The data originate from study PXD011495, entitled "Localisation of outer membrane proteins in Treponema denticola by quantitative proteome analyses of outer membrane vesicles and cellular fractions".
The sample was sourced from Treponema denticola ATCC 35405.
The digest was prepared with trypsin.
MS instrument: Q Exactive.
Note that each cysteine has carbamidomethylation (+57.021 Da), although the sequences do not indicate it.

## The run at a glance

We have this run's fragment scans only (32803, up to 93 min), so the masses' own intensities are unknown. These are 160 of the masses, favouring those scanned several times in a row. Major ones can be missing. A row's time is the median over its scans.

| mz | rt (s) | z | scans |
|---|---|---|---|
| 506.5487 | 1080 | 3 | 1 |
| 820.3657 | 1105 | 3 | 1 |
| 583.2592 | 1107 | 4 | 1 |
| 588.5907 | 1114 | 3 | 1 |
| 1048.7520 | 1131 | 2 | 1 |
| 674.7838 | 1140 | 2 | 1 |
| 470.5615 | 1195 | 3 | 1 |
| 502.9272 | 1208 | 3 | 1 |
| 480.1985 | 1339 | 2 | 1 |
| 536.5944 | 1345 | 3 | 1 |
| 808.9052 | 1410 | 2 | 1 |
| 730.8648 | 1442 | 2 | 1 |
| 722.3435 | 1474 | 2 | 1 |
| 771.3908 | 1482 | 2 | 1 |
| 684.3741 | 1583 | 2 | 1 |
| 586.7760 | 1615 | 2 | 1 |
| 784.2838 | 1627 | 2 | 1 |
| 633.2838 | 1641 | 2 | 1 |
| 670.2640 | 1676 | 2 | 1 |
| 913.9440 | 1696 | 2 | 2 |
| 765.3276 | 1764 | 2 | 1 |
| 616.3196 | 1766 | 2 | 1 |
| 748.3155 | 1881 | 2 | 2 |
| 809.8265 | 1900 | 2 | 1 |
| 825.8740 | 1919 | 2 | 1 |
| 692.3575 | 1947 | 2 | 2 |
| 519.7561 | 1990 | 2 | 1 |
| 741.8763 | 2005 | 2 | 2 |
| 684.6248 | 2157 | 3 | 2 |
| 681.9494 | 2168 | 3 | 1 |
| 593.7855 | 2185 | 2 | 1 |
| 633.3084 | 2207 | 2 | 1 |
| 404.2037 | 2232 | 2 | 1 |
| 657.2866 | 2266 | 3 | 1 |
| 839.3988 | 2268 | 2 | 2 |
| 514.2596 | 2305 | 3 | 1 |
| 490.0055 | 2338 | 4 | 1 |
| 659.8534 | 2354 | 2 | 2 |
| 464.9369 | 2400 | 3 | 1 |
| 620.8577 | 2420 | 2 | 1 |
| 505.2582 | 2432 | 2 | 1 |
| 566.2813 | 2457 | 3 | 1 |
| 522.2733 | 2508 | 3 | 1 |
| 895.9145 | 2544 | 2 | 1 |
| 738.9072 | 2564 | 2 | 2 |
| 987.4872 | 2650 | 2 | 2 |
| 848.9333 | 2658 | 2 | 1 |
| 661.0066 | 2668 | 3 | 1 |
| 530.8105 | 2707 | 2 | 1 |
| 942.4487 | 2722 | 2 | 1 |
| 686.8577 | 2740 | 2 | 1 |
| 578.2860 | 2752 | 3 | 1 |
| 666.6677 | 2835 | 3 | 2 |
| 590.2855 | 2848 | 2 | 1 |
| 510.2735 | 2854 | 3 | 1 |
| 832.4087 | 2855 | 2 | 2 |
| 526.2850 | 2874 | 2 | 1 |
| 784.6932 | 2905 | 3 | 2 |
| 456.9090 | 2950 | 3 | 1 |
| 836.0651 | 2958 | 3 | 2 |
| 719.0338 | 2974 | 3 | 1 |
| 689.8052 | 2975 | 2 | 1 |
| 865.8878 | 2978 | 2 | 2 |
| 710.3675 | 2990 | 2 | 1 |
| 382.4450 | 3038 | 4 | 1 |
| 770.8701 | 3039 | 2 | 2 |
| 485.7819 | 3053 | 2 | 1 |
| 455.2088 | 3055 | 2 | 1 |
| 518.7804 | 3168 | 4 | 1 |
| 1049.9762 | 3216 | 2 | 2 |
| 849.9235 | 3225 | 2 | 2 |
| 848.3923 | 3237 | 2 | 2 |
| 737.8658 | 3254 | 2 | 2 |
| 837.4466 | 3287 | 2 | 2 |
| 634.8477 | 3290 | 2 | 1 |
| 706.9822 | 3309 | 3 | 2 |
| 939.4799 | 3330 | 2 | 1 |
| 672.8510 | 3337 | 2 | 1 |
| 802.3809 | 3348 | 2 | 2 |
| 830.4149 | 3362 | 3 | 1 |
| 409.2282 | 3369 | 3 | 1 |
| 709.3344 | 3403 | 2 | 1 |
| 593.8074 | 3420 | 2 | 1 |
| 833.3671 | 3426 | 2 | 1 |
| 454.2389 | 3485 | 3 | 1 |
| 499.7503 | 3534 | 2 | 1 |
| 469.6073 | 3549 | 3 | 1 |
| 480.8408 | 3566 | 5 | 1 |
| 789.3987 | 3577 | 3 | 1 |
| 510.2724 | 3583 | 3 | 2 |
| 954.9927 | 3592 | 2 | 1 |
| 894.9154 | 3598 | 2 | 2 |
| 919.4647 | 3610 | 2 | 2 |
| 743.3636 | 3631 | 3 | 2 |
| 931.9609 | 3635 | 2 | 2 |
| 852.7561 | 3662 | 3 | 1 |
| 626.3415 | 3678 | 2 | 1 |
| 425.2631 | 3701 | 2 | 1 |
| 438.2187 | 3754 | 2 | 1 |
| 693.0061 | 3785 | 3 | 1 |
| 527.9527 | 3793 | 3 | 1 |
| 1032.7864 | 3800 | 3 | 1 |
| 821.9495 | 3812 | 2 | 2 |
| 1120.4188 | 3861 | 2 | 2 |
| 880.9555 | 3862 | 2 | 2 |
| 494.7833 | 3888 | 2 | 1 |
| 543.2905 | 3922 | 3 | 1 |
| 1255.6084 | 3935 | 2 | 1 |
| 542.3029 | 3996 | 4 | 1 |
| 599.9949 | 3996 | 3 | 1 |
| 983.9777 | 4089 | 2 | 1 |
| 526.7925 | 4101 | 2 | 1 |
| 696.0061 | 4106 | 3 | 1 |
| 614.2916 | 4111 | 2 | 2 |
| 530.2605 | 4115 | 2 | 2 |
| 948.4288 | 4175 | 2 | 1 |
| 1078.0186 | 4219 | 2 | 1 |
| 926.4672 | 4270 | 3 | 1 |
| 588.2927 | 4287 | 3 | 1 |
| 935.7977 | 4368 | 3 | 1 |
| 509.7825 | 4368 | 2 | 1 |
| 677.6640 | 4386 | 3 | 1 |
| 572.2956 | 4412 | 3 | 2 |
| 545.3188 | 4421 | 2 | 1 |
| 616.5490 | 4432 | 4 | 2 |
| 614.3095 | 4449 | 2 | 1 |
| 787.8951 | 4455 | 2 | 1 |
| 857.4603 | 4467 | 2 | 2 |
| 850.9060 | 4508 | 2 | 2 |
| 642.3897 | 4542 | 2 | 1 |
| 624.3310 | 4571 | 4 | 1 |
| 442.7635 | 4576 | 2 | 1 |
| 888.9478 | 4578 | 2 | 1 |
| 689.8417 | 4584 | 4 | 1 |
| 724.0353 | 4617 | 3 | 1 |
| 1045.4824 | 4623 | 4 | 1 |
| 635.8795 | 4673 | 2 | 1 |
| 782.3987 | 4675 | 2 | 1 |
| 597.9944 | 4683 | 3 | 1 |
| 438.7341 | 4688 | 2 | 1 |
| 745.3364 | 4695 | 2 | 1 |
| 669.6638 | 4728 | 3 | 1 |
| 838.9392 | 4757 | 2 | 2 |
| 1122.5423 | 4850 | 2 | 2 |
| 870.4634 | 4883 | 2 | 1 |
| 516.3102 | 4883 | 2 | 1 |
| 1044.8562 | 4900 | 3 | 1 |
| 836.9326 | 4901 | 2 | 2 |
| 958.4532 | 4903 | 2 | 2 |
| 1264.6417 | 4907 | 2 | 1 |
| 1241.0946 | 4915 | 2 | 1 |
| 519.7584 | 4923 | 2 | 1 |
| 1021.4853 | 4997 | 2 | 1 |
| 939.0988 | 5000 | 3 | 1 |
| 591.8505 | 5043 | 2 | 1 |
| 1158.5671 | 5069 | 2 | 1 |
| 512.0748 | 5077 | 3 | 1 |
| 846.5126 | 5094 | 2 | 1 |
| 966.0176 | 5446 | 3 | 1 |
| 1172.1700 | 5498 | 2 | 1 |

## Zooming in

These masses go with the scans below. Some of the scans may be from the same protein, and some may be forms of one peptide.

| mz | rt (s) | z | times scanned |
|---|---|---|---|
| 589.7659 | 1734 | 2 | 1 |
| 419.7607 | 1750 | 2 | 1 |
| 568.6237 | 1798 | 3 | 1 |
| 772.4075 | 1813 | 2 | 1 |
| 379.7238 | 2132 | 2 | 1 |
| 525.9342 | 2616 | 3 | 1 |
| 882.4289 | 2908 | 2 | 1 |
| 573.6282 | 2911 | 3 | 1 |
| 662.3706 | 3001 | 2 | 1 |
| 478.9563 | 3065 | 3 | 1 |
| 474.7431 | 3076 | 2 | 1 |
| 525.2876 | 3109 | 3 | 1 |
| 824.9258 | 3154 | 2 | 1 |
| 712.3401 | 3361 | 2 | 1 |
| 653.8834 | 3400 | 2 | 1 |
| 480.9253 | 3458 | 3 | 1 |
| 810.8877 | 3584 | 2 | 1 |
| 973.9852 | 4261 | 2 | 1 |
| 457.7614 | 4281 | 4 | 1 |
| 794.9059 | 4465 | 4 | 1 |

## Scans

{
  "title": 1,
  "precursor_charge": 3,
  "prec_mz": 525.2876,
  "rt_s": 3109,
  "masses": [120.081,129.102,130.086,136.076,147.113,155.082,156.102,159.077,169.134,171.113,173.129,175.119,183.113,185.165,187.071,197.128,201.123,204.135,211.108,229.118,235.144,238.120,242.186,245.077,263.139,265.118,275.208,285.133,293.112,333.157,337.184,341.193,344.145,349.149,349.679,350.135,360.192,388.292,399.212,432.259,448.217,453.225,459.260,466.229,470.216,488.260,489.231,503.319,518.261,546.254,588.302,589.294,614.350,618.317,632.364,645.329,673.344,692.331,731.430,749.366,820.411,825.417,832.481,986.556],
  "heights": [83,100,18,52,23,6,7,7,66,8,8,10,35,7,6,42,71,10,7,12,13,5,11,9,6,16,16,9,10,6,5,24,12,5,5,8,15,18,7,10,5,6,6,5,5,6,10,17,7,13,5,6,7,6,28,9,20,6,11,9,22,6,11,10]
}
Sequence: VPVYEGPTVEDLKK [near certain]
From: Flagellar assembly protein FliH (TDE_1217, Q73ND8)
Explained peaks: y1-H2O = 129.102, y1-NH3 = 130.086, imm(Y) = 136.076, y1 = 147.113, a2 = 169.134, b2 = 197.128, y2 = 275.208, internal-VED = 344.145, internal-YEG = 350.135, internal-PVY = 360.192, y3 = 388.292, b4 = 459.260, internal-PVYE = 489.231, y4 = 503.319, internal-PVYEG = 546.254, b5 = 588.302, y5-H2O = 614.350, y5 = 632.364, b6 = 645.329, y6 = 731.430, b8-H2O = 825.417, y7 = 832.481, y9 = 986.556

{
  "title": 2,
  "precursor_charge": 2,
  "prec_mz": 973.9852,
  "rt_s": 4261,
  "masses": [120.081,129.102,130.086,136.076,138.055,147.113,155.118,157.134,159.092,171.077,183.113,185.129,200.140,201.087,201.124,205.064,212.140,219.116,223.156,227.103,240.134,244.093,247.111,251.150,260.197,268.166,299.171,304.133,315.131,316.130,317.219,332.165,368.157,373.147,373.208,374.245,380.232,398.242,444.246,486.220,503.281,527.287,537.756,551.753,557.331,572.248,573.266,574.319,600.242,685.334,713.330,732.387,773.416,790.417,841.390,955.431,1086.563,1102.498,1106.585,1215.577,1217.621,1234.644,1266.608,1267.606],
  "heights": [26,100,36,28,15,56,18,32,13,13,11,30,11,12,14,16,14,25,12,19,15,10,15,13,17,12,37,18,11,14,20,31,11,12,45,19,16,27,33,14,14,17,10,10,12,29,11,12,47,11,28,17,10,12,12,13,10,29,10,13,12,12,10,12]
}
Sequence: MTTEHIQNFISAAENIK [near certain]
From: Flagellar assembly protein FliH (TDE_1217, Q73ND8)
Explained peaks: imm(F) = 120.081, y1-H2O = 129.102, y1-NH3 = 130.086, y1 = 147.113, y2 = 260.197, internal-AEN = 315.131, b3-H2O = 316.130, internal-TEH = 368.157, y4 = 503.281, b9^2 = 551.753, a5 = 572.248, y5 = 574.319, b5 = 600.242, a6 = 685.334, b6 = 713.330, y7 = 732.387, b7 = 841.390, b8 = 955.431, b9 = 1102.498, y10 = 1106.585, b10 = 1215.577, y11-NH3 = 1217.621, y11 = 1234.644

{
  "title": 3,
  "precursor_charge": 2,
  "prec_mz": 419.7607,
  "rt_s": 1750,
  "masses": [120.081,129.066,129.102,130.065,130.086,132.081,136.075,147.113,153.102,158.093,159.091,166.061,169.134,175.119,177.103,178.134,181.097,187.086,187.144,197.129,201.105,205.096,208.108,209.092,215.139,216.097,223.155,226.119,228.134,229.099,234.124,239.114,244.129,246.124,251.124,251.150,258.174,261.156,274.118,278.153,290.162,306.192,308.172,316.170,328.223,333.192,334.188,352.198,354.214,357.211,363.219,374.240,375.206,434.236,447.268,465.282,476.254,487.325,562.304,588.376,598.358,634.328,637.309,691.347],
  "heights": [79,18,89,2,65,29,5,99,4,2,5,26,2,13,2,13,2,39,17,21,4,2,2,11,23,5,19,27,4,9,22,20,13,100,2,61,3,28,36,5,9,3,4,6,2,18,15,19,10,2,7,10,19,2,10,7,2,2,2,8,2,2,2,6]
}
Sequence: LHTIINK [near certain]
From: Flagellar assembly protein FliH (TDE_1217, Q73ND8)
Explained peaks: y1-H2O = 129.102, y1-NH3 = 130.086, y1 = 147.113, a2 = 223.155, y2-NH3 = 244.129, b2 = 251.150, y2 = 261.156, internal-TII = 328.223, b3-H2O = 334.188, b3 = 352.198, y6-H2O^2 = 354.214, y3-NH3 = 357.211, y6^2 = 363.219, y3 = 374.240, b4-H2O = 447.268, b4 = 465.282, y4 = 487.325, y5 = 588.376

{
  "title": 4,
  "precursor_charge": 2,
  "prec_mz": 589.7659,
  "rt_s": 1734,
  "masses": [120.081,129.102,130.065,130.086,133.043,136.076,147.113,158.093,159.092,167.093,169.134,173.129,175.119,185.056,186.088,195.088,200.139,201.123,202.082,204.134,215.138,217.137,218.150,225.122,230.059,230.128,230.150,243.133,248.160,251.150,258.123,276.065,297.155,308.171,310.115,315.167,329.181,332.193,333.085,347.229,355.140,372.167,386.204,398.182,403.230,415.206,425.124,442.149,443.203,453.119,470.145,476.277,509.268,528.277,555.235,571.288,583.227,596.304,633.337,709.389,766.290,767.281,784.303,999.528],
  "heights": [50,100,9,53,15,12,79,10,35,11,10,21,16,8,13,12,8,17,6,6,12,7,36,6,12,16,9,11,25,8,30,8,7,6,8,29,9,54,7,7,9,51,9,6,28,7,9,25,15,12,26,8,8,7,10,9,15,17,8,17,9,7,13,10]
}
Sequence: CDGHLSNFTK [near certain]
From: Branched-chain amino acid transport system II carrier protein (brnQ, Q73LH4)
Explained peaks: imm(F) = 120.081, y1-H2O = 129.102, y1-NH3 = 130.086, a1 = 133.043, y1 = 147.113, y2-H2O = 230.150, y2 = 248.160, b2 = 276.065, internal-LSN-H2O = 297.155, internal-GHL = 308.171, internal-DGH = 310.115, internal-LSN = 315.167, b3 = 333.085, a4 = 442.149, b4 = 470.145, y4 = 509.268, a5 = 555.235, b5 = 583.227, y5 = 596.304, y6 = 709.389, b7-H2O = 766.290, b7-NH3 = 767.281, b7 = 784.303

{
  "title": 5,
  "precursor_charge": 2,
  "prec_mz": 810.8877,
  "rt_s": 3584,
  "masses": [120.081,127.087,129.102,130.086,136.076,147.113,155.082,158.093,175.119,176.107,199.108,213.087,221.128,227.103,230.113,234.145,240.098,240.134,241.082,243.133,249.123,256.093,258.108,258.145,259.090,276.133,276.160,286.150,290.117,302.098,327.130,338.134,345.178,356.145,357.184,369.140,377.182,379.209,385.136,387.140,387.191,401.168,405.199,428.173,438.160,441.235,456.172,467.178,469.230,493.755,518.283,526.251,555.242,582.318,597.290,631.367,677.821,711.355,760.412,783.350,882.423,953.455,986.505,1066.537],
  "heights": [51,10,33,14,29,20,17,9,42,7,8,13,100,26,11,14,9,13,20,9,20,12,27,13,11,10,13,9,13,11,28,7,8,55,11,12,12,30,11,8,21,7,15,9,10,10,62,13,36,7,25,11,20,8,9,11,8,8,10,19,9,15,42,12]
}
Sequence: TFQEEPEEIIEEK [near certain]
From: Flagellar assembly protein FliH (TDE_1217, Q73ND8)
Explained peaks: imm(F) = 120.081, y1-H2O = 129.102, y1-NH3 = 130.086, y1 = 147.113, a2 = 221.128, b2 = 249.123, y2-H2O = 258.145, internal-EEP-H2O = 338.134, internal-EEP = 356.145, b3 = 377.182, y3-H2O = 387.191, y3 = 405.199, internal-PEEI = 469.230, y8^2 = 493.755, y4 = 518.283, internal-PEEII = 582.318, y5 = 631.367, y11-H2O^2 = 677.821, internal-PEEIIE = 711.355, y6 = 760.412, y8 = 986.505

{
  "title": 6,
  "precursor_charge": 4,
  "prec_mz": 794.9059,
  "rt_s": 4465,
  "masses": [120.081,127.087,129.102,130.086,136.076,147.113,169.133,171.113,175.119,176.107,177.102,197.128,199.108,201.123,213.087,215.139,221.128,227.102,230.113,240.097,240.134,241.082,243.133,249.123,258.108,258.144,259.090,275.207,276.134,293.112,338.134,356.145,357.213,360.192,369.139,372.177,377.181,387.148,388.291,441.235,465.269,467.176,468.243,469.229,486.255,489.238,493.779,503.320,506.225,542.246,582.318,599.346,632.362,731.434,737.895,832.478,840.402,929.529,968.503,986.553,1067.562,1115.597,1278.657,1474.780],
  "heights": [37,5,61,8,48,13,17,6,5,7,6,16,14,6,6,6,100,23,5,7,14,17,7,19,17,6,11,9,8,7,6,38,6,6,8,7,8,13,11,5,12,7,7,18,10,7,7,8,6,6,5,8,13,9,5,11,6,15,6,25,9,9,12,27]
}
Sequence: TFQEEPEEIIEEKVPVYEGPTVEDLKK at M+1 [near certain]
From: Flagellar assembly protein FliH (TDE_1217, Q73ND8)
Explained peaks: imm(F) = 120.081, y1-H2O = 129.102, y1-NH3 = 130.086, imm(Y) = 136.076, y1 = 147.113, internal-VP-CO = 169.133, internal-PT-CO = 171.113, internal-VP = 197.128, internal-PT = 199.108, internal-TV = 201.123, internal-EI-CO = 215.139, a2 = 221.128, internal-EP = 227.102, internal-QE-CO = 230.113, internal-QE-H2O = 240.097, internal-EK-H2O = 240.134, internal-EE-H2O = 241.082, internal-EI = 243.133, b2 = 249.123, internal-QE = 258.108, internal-EK = 258.144, internal-EE = 259.090, y2 = 275.207, internal-FQ = 276.134, internal-YE = 293.112, internal-EEP-H2O = 338.134, internal-EEP = 356.145, y6-H2O^2 = 357.213, internal-PVY = 360.192, internal-QEE-H2O = 369.139, internal-EEI = 372.177, b3 = 377.181, internal-QEE = 387.148, y3 = 388.291, y8^2 = 465.269, internal-PEEI = 469.229, internal-EEKV = 486.255, y9^2 = 493.779, y4 = 503.320, b4 = 506.225, internal-PTVED = 542.246, y5 = 632.362, y6 = 731.434, y13^2 = 737.895, y7 = 832.478, y8 = 929.529, y9 = 986.553, y10 = 1115.597, y11 = 1278.657, y13 = 1474.780

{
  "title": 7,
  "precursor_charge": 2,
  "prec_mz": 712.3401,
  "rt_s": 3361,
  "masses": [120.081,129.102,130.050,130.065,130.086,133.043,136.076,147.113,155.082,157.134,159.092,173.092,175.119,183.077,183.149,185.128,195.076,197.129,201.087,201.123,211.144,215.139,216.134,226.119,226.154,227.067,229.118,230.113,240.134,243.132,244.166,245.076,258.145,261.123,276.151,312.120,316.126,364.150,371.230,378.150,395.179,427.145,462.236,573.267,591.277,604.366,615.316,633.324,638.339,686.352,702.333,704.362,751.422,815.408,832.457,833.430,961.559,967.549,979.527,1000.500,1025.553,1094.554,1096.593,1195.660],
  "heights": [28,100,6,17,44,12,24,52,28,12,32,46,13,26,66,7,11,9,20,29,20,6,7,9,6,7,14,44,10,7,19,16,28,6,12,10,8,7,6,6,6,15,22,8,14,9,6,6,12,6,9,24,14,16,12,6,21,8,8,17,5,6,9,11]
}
Sequence: EAEDFKLEWEK [near certain]
From: Flagellar assembly protein FliH (TDE_1217, Q73ND8)
Explained peaks: imm(F) = 120.081, y1-H2O = 129.102, y1-NH3 = 130.086, y1 = 147.113, imm(W) = 159.092, a2 = 173.092, b2-H2O = 183.077, b2 = 201.087, y2-H2O = 258.145, b3-H2O = 312.120, internal-KLE = 371.230, b4-H2O = 427.145, y3 = 462.236, y4-H2O = 573.267, y4 = 591.277, y5-H2O = 686.352, y5 = 704.362, y6 = 832.457, y7 = 979.527, y8 = 1094.554
Probable co-eluting peptide: TQVESYLSKLEK, charge 2, m/z 712.89; its peaks: b2 = 230.113, y5 = 604.366, y8 = 967.549, y9 = 1096.593, y10 = 1195.660

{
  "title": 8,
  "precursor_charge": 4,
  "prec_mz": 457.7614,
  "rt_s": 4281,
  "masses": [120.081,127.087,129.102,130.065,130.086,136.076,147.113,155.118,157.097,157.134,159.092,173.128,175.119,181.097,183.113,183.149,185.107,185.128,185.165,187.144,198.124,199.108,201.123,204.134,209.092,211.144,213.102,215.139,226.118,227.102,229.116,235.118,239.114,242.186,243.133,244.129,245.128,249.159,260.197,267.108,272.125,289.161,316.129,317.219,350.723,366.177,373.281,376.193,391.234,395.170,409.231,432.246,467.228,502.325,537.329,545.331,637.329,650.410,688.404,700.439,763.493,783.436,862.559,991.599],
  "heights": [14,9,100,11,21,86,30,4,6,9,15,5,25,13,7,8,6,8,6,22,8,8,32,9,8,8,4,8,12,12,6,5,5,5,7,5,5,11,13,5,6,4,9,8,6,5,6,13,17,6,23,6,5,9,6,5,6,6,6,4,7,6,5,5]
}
Sequence: LYDKLAIEVTHIDLGK [very likely]
From: Thioesterase family protein (TDE_2225, Q73KJ3)
Explained peaks: y1-H2O = 129.102, y1-NH3 = 130.086, imm(Y) = 136.076, y1 = 147.113, y2 = 204.134, a2 = 249.159, y3 = 317.219, internal-HID = 366.177, y4 = 432.246, internal-EVTH = 467.228, y5 = 545.331, y7 = 783.436

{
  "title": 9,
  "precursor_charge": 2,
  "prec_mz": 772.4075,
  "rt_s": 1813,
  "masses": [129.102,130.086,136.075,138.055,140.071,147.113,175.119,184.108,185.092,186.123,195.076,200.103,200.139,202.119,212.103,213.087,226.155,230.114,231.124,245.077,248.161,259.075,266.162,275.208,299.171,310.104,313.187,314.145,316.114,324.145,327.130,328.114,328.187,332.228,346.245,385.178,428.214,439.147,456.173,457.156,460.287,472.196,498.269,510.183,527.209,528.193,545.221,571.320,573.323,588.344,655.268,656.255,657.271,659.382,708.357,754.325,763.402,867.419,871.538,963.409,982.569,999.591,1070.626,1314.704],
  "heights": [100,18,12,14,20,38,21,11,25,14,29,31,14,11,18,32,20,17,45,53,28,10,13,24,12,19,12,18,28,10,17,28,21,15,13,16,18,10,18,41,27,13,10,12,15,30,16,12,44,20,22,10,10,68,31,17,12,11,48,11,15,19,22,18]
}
Sequence: QTDEAQVIAQNAKK [near certain]
From: Flagellar assembly protein FliH (TDE_1217, Q73ND8)
Explained peaks: y1-H2O = 129.102, y1-NH3 = 130.086, y1 = 147.113, internal-AQ = 200.103, internal-AK = 200.139, a2 = 202.119, b2-H2O = 212.103, b2-NH3 = 213.087, b2 = 230.114, internal-DE = 245.077, y2 = 275.208, internal-AQV = 299.171, internal-IAQ = 313.187, internal-AQN = 314.145, internal-DEA = 316.114, b3-H2O = 327.130, b3-NH3 = 328.114, y3 = 346.245, internal-EAQV = 428.214, b4-H2O = 456.173, b4-NH3 = 457.156, y4 = 460.287, b5-H2O = 527.209, b5-NH3 = 528.193, b5 = 545.221, y5-NH3 = 571.320, y5 = 588.344, b6-H2O = 655.268, b6-NH3 = 656.255, y6 = 659.382, b7-H2O = 754.325, precursor-H2O^2 = 763.402, b8-H2O = 867.419, y8 = 871.538, y9-NH3 = 982.569, y9 = 999.591, y10 = 1070.626, y12 = 1314.704

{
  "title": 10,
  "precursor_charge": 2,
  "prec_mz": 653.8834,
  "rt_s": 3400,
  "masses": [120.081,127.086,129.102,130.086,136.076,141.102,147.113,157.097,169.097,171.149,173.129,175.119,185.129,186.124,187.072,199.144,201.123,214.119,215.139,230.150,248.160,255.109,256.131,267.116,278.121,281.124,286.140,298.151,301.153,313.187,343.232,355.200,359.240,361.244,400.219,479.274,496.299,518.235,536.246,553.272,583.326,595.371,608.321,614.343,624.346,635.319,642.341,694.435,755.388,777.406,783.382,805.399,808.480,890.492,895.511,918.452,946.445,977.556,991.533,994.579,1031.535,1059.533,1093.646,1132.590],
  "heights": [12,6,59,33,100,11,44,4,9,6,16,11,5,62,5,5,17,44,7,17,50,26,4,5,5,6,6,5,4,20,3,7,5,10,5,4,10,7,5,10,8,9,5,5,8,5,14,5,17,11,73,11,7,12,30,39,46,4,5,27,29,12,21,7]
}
Sequence: NVVVSNVVHALR [near certain]
From: Flagellar assembly protein FliH (TDE_1217, Q73ND8)
Explained peaks: y1 = 175.119, a2 = 186.124, b2 = 214.119, internal-VSN = 301.153, b3 = 313.187, y3 = 359.240, internal-VVSN = 400.219, y4-NH3 = 479.274, y4 = 496.299, y5 = 595.371, y6 = 694.435, y7 = 808.480, y8 = 895.511, y9-NH3 = 977.556, y9 = 994.579, y10 = 1093.646

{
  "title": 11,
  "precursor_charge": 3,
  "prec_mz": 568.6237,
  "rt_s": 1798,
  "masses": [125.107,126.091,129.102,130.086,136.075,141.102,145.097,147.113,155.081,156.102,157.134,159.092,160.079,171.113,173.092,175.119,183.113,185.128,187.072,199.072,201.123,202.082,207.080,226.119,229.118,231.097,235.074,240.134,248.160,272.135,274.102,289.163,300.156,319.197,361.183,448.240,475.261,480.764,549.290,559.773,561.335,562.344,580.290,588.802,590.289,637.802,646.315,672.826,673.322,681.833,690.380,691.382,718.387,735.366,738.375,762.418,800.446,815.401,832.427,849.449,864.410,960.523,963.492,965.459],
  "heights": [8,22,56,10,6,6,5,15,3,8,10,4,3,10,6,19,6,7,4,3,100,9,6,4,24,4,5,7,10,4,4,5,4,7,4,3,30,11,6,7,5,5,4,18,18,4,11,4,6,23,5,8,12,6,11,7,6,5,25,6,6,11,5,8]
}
Sequence: DIIADSEKNKDSVNR [near certain]
From: Flagellar assembly protein FliH (TDE_1217, Q73ND8)
Explained peaks: internal-IA-CO = 157.134, y1 = 175.119, internal-IA = 185.128, internal-AD = 187.072, a2 = 201.123, b2 = 229.118, y2-NH3 = 272.135, internal-ADS = 274.102, y2 = 289.163, internal-IAD = 300.156, y4 = 475.261, y8^2 = 480.764, y10-NH3^2 = 580.290, y10^2 = 588.802, y5 = 590.289, y11-NH3^2 = 637.802, y11^2 = 646.315, y12-H2O^2 = 672.826, y12-NH3^2 = 673.322, y12^2 = 681.833, y6 = 718.387, y13^2 = 738.375, y7-NH3 = 815.401, y7 = 832.427, y8 = 960.523

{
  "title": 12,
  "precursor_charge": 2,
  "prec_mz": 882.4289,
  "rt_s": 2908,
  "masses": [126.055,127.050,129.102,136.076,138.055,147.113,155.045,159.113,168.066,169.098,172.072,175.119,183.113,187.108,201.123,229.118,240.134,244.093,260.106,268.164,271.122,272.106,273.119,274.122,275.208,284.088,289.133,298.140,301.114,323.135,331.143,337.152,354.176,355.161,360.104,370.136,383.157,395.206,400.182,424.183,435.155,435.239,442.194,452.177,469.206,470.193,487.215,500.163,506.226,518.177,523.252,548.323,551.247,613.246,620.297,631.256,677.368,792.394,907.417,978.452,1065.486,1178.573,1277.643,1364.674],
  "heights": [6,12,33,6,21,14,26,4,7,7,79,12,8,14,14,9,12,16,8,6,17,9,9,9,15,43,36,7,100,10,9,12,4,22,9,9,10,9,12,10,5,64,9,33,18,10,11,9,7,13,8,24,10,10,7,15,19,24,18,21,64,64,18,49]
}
Sequence: GNEVSVLSADDEICKK [near certain]
From: PhoH-like protein (TDE_1240, Q73NB5)
Explained peaks: y1-H2O = 129.102, y1 = 147.113, b2-NH3 = 155.045, internal-VS-CO = 159.113, internal-VS-H2O = 169.098, b2 = 172.072, internal-LS-H2O = 183.113, internal-VS = 187.108, internal-LS = 201.123, internal-EV = 229.118, internal-NE = 244.093, a3 = 273.119, internal-IC = 274.122, y2 = 275.208, b3-NH3 = 284.088, internal-CK = 289.133, b3 = 301.114, internal-DDE = 360.104, b4-NH3 = 383.157, b4 = 400.182, y3 = 435.239, b5-H2O = 469.206, b5-NH3 = 470.193, b5 = 487.215, y4 = 548.323, y5 = 677.368, y6 = 792.394, y7 = 907.417, y8 = 978.452, y9 = 1065.486, y10 = 1178.573, y11 = 1277.643, y12 = 1364.674

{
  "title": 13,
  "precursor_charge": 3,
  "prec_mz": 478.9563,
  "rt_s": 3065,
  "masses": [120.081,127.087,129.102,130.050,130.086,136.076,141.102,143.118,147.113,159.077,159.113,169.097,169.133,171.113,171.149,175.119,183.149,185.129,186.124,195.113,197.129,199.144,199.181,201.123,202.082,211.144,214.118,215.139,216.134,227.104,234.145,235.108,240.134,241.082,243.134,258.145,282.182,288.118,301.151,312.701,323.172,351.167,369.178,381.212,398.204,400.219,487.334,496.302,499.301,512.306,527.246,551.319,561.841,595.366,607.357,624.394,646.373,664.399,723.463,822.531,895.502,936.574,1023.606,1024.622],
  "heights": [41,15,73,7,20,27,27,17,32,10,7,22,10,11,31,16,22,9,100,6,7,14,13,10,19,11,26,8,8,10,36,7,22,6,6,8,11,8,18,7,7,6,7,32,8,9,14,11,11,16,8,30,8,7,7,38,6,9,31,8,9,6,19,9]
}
Against scan 10, the neutral mass is about 128.09 Da heavier. Shared peaks include that scan's b2. Shifted by that mass: that scan's y3 to 487.334 (y4 here), y4 to 624.394 (y5 here), y5 to 723.463 (y6 here), y6 to 822.531 (y7 here), y7 to 936.574 (y8 here).
Sequence: NVVVSNVVHALRK [near certain]
From: Flagellar assembly protein FliH (TDE_1217, Q73ND8)
Explained peaks: y1-H2O = 129.102, y1-NH3 = 130.086, y1 = 147.113, a2 = 186.124, b2 = 214.118, internal-VSN = 301.151, y5^2 = 312.701, internal-VVSN = 400.219, y4 = 487.334, y9^2 = 512.306, y10^2 = 561.841, y5 = 624.394, y6 = 723.463, y7 = 822.531, y8 = 936.574, y9 = 1023.606

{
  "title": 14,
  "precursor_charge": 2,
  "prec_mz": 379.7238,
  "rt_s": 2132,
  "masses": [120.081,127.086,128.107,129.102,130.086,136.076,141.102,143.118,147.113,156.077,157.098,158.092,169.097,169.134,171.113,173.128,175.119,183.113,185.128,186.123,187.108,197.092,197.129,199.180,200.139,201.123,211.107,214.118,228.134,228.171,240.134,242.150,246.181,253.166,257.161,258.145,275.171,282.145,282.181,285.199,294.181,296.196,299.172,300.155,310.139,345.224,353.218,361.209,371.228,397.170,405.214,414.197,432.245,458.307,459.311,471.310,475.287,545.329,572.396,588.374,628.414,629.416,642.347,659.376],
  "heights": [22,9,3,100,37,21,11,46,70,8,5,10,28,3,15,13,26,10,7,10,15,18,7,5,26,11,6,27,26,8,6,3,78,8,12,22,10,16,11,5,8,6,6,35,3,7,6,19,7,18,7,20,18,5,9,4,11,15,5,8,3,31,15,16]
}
Sequence: VNLADVK [near certain]
From: Flagellar assembly protein FliH (TDE_1217, Q73ND8)
Explained peaks: y1-H2O = 129.102, y1-NH3 = 130.086, y1 = 147.113, a2 = 186.123, b2-NH3 = 197.092, b2 = 214.118, y2-H2O = 228.171, y2 = 246.181, internal-NLA = 299.172, internal-LAD = 300.155, y3 = 361.209, internal-NLAD = 414.197, y4 = 432.245, y5 = 545.329, y6-NH3 = 642.347, y6 = 659.376

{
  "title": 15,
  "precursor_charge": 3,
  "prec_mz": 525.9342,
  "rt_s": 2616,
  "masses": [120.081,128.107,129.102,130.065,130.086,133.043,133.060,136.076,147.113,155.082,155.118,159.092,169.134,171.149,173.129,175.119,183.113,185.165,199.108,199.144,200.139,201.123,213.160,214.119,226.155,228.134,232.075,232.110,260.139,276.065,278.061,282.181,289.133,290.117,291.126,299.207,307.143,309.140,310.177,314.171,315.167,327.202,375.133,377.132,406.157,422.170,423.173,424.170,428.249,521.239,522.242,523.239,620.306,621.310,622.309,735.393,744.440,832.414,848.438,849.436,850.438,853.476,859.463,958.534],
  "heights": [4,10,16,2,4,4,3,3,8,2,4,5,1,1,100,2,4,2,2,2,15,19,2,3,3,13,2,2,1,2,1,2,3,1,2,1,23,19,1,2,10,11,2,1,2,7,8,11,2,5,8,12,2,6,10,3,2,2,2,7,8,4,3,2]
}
Sequence: VTWACVDSTGRPVK [very likely]
From: Thioesterase family protein (TDE_2225, Q73KJ3)
Explained peaks: y1-H2O = 129.102, y1-NH3 = 130.086, imm(C(cam)) = 133.043, y1 = 147.113, imm(W) = 159.092, a2 = 173.129, b2-H2O = 183.113, b2 = 201.123, internal-CVD = 375.133, y7 = 744.440, y8 = 859.463, y9 = 958.534

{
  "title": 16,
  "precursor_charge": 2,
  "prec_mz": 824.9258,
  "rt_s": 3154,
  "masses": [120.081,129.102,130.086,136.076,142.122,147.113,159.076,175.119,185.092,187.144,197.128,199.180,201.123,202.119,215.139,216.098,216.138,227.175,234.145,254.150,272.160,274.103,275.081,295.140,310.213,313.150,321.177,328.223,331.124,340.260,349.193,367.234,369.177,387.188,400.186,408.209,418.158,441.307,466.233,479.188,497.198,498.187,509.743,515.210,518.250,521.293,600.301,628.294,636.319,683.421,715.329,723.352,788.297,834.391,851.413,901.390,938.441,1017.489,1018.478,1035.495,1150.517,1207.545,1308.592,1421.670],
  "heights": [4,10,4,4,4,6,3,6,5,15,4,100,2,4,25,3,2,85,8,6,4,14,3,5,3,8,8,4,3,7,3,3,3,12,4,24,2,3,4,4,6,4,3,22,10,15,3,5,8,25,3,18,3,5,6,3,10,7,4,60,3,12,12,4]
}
Sequence: LIITGDPSQSDISSSK at M+1 [near certain]
From: PhoH-like protein (TDE_1240, Q73NB5)
Explained peaks: y1-H2O = 129.102, y1-NH3 = 130.086, y1 = 147.113, internal-TG = 159.076, internal-PS = 185.092, internal-IT-CO = 187.144, internal-IT-H2O = 197.128, a2 = 199.180, internal-IS = 201.123, internal-IT = 215.139, internal-SQ = 216.098, b2 = 227.175, y2 = 234.145, internal-ITG-H2O = 254.150, internal-ITG = 272.160, internal-TGD = 274.103, internal-PSQ-H2O = 295.140, internal-IIT-H2O = 310.213, internal-PSQ = 313.150, y3 = 321.177, internal-IIT = 328.223, internal-QSD = 331.124, b3 = 340.260, internal-ITGD = 387.188, y4 = 408.209, internal-SQSD = 418.158, b4 = 441.307, y10-NH3^2 = 509.743, internal-PSQSD = 515.210, y10^2 = 518.250, y5 = 521.293, internal-PSQSDI = 628.294, y6 = 636.319, y7 = 723.352, y8-NH3 = 834.391, y8 = 851.413, y9 = 938.441, y10-H2O = 1017.489, y10-NH3 = 1018.478, y10 = 1035.495, y11 = 1150.517, y12 = 1207.545, y13 = 1308.592, y14 = 1421.670

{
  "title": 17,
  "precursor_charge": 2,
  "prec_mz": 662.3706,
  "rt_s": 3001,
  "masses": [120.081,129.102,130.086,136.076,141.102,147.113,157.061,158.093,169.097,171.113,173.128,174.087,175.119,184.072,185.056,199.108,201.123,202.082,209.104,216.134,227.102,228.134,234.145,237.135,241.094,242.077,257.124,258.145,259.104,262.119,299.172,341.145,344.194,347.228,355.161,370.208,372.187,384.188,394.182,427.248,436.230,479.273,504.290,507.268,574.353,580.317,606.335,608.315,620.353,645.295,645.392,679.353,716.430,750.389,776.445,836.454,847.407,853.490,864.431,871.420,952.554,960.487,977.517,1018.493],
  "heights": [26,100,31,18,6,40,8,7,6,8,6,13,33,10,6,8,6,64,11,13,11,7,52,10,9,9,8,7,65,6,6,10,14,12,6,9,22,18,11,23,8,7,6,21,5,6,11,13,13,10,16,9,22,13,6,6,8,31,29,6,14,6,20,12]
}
Sequence: NSGLVHAANLLSK [near certain]
From: PhoH-like protein (TDE_1240, Q73NB5)
Explained peaks: y1-H2O = 129.102, y1-NH3 = 130.086, y1 = 147.113, internal-GL = 171.113, internal-LS-CO = 173.128, a2 = 174.087, b2-H2O = 184.072, b2-NH3 = 185.056, internal-LS = 201.123, b2 = 202.082, internal-HA = 209.104, y2-H2O = 216.134, internal-NL = 228.134, y2 = 234.145, internal-VH = 237.135, b3-H2O = 241.094, b3-NH3 = 242.077, internal-AAN = 257.124, internal-SGL = 258.145, b3 = 259.104, internal-ANL = 299.172, a4 = 344.194, y3 = 347.228, b4-NH3 = 355.161, internal-AANL = 370.208, b4 = 372.187, internal-HAAN = 394.182, y8^2 = 427.248, y5 = 574.353, b12-H2O^2 = 580.317, b6 = 608.315, y6 = 645.392, b7 = 679.353, y7 = 716.430, b8 = 750.389, y8-NH3 = 836.454, b9-NH3 = 847.407, y8 = 853.490, b9 = 864.431, y9 = 952.554, b10-NH3 = 960.487, b10 = 977.517

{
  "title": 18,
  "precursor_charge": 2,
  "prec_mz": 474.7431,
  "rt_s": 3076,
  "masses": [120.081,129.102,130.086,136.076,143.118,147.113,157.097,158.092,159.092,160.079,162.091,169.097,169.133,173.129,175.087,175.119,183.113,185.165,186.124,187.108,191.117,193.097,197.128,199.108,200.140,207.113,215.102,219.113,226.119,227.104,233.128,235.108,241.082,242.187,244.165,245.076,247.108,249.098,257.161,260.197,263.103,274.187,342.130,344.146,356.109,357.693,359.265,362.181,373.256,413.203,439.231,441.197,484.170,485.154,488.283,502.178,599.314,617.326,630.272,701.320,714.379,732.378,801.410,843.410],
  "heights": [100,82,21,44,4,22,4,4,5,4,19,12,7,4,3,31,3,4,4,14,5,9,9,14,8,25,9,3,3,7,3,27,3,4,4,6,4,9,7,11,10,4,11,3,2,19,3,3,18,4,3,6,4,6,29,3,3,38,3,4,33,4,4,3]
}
Sequence: FSPEDVVR [near certain]
From: PhoH-like protein (TDE_1240, Q73NB5)
Explained peaks: imm(F) = 120.081, y1-NH3 = 158.092, y1 = 175.119, internal-DV-CO = 187.108, internal-PE-CO = 199.108, a2 = 207.113, internal-DV = 215.102, internal-PE = 227.104, b2 = 235.108, internal-ED = 245.076, y2-NH3 = 257.161, y2 = 274.187, internal-PED = 342.130, internal-EDV = 344.146, y6^2 = 357.693, y3 = 373.256, internal-PEDV = 441.197, y4 = 488.283, y5-H2O = 599.314, y5 = 617.326, y6 = 714.379, y7 = 801.410

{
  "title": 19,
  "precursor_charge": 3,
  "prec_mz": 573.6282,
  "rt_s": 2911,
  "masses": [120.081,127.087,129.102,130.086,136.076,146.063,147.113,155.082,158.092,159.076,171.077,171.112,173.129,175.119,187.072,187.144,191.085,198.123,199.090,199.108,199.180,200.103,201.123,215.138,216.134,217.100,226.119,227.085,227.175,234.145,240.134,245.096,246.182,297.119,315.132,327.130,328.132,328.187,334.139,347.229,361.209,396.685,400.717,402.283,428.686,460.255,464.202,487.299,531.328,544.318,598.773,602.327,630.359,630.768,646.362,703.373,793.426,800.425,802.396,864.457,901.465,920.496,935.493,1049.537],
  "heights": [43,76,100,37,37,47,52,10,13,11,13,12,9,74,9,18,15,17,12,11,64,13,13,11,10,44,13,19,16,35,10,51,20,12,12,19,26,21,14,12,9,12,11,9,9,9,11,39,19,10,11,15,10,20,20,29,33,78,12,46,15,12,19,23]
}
Sequence: IIEDAQNAAFDEVKR [near certain]
From: Flagellar assembly protein FliH (TDE_1217, Q73ND8)
Explained peaks: imm(F) = 120.081, y1-NH3 = 158.092, y1 = 175.119, a2 = 199.180, b2 = 227.175, internal-DAQ = 315.132, internal-AFD = 334.139, y3 = 402.283, y4 = 531.328, y6 = 793.426, y7 = 864.457, y8 = 935.493, y9 = 1049.537

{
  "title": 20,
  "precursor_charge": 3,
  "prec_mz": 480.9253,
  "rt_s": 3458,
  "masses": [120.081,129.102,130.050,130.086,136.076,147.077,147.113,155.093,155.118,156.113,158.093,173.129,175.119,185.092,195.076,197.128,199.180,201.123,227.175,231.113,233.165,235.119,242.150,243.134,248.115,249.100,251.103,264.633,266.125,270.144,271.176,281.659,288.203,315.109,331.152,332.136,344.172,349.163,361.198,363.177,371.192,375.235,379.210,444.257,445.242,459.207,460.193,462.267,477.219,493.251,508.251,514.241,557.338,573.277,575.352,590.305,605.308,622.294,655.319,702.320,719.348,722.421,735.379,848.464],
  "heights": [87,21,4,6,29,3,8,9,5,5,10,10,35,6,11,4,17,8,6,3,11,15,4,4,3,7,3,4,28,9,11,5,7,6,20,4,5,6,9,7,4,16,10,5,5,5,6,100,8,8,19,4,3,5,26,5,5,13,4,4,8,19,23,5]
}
Sequence: NPHQLEFISSIR [near certain]
From: PhoH-like protein (TDE_1240, Q73NB5)
Explained peaks: imm(F) = 120.081, y1-NH3 = 158.093, internal-IS-CO = 173.129, y1 = 175.119, b2-NH3 = 195.076, internal-IS = 201.123, internal-PH = 235.119, internal-QL = 242.150, internal-LE = 243.134, internal-HQ = 266.125, y2-NH3 = 271.176, y2 = 288.203, b3-H2O = 331.152, b3-NH3 = 332.136, b3 = 349.163, internal-PHQ = 363.177, internal-QLE = 371.192, y3 = 375.235, internal-HQL = 379.210, y4-H2O = 444.257, y4-NH3 = 445.242, b4-H2O = 459.207, b4-NH3 = 460.193, y4 = 462.267, b4 = 477.219, internal-HQLE = 508.251, y5-H2O = 557.338, b5-NH3 = 573.277, y5 = 575.352, b5 = 590.305, internal-PHQLE = 605.308, b6-NH3 = 702.320, b6 = 719.348, y6 = 722.421

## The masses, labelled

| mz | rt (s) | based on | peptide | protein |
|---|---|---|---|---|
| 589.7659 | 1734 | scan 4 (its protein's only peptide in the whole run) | CDGHLSNFTK | brnQ (rests on one peptide) |
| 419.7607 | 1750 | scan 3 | LHTIINK | Flagellar assembly protein FliH (Q73ND8) |
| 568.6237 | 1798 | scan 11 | DIIADSEKNKDSVNR | Flagellar assembly protein FliH (Q73ND8) |
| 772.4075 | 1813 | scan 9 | QTDEAQVIAQNAKK | Flagellar assembly protein FliH (Q73ND8) |
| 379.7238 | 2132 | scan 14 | VNLADVK | Flagellar assembly protein FliH (Q73ND8) |
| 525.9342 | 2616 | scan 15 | VTWACVDSTGRPVK | Thioesterase family protein (Q73KJ3) |
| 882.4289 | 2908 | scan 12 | GNEVSVLSADDEICKK | PhoH-like protein (Q73NB5) |
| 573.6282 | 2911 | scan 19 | IIEDAQNAAFDEVKR | Flagellar assembly protein FliH (Q73ND8) |
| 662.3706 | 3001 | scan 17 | NSGLVHAANLLSK | PhoH-like protein (Q73NB5) |
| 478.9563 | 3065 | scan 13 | NVVVSNVVHALRK | Flagellar assembly protein FliH (Q73ND8) |
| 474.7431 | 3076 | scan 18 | FSPEDVVR | PhoH-like protein (Q73NB5) |
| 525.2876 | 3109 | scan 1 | VPVYEGPTVEDLKK | Flagellar assembly protein FliH (Q73ND8) |
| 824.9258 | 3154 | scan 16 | LIITGDPSQSDISSSK at M+1 | PhoH-like protein (Q73NB5) |
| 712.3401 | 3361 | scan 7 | EAEDFKLEWEK | Flagellar assembly protein FliH (Q73ND8) |
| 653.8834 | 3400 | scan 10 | NVVVSNVVHALR | Flagellar assembly protein FliH (Q73ND8) |
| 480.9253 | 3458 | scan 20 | NPHQLEFISSIR | PhoH-like protein (Q73NB5) |
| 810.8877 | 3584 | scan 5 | TFQEEPEEIIEEK | Flagellar assembly protein FliH (Q73ND8) |
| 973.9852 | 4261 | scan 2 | MTTEHIQNFISAAENIK | Flagellar assembly protein FliH (Q73ND8) |
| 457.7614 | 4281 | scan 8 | LYDKLAIEVTHIDLGK | Thioesterase family protein (Q73KJ3) |
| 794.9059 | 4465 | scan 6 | TFQEEPEEIIEEKVPVYEGPTVEDLKK at M+1 | Flagellar assembly protein FliH (Q73ND8) |

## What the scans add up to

- Scans 1, 2, 3, 5, 6, 7, 9, 10, 11, 13, 14 and 19: 12 peptides of Flagellar assembly protein FliH (TDE_1217, Q73ND8). These scans cover residues 26-63, 79-107, 122-136, 165-171, 208-220 and 231-254 of its 308 residues.
- Scans 8 and 15: 2 peptides of Thioesterase family protein (TDE_2225, Q73KJ3). These scans cover residues 69-84 and 106-119 of its 135 residues.
- Scans 12, 16, 17, 18 and 20: 5 peptides of PhoH-like protein (TDE_1240, Q73NB5). These scans cover residues 28-43, 99-110, 242-270 and 279-286 of its 300 residues.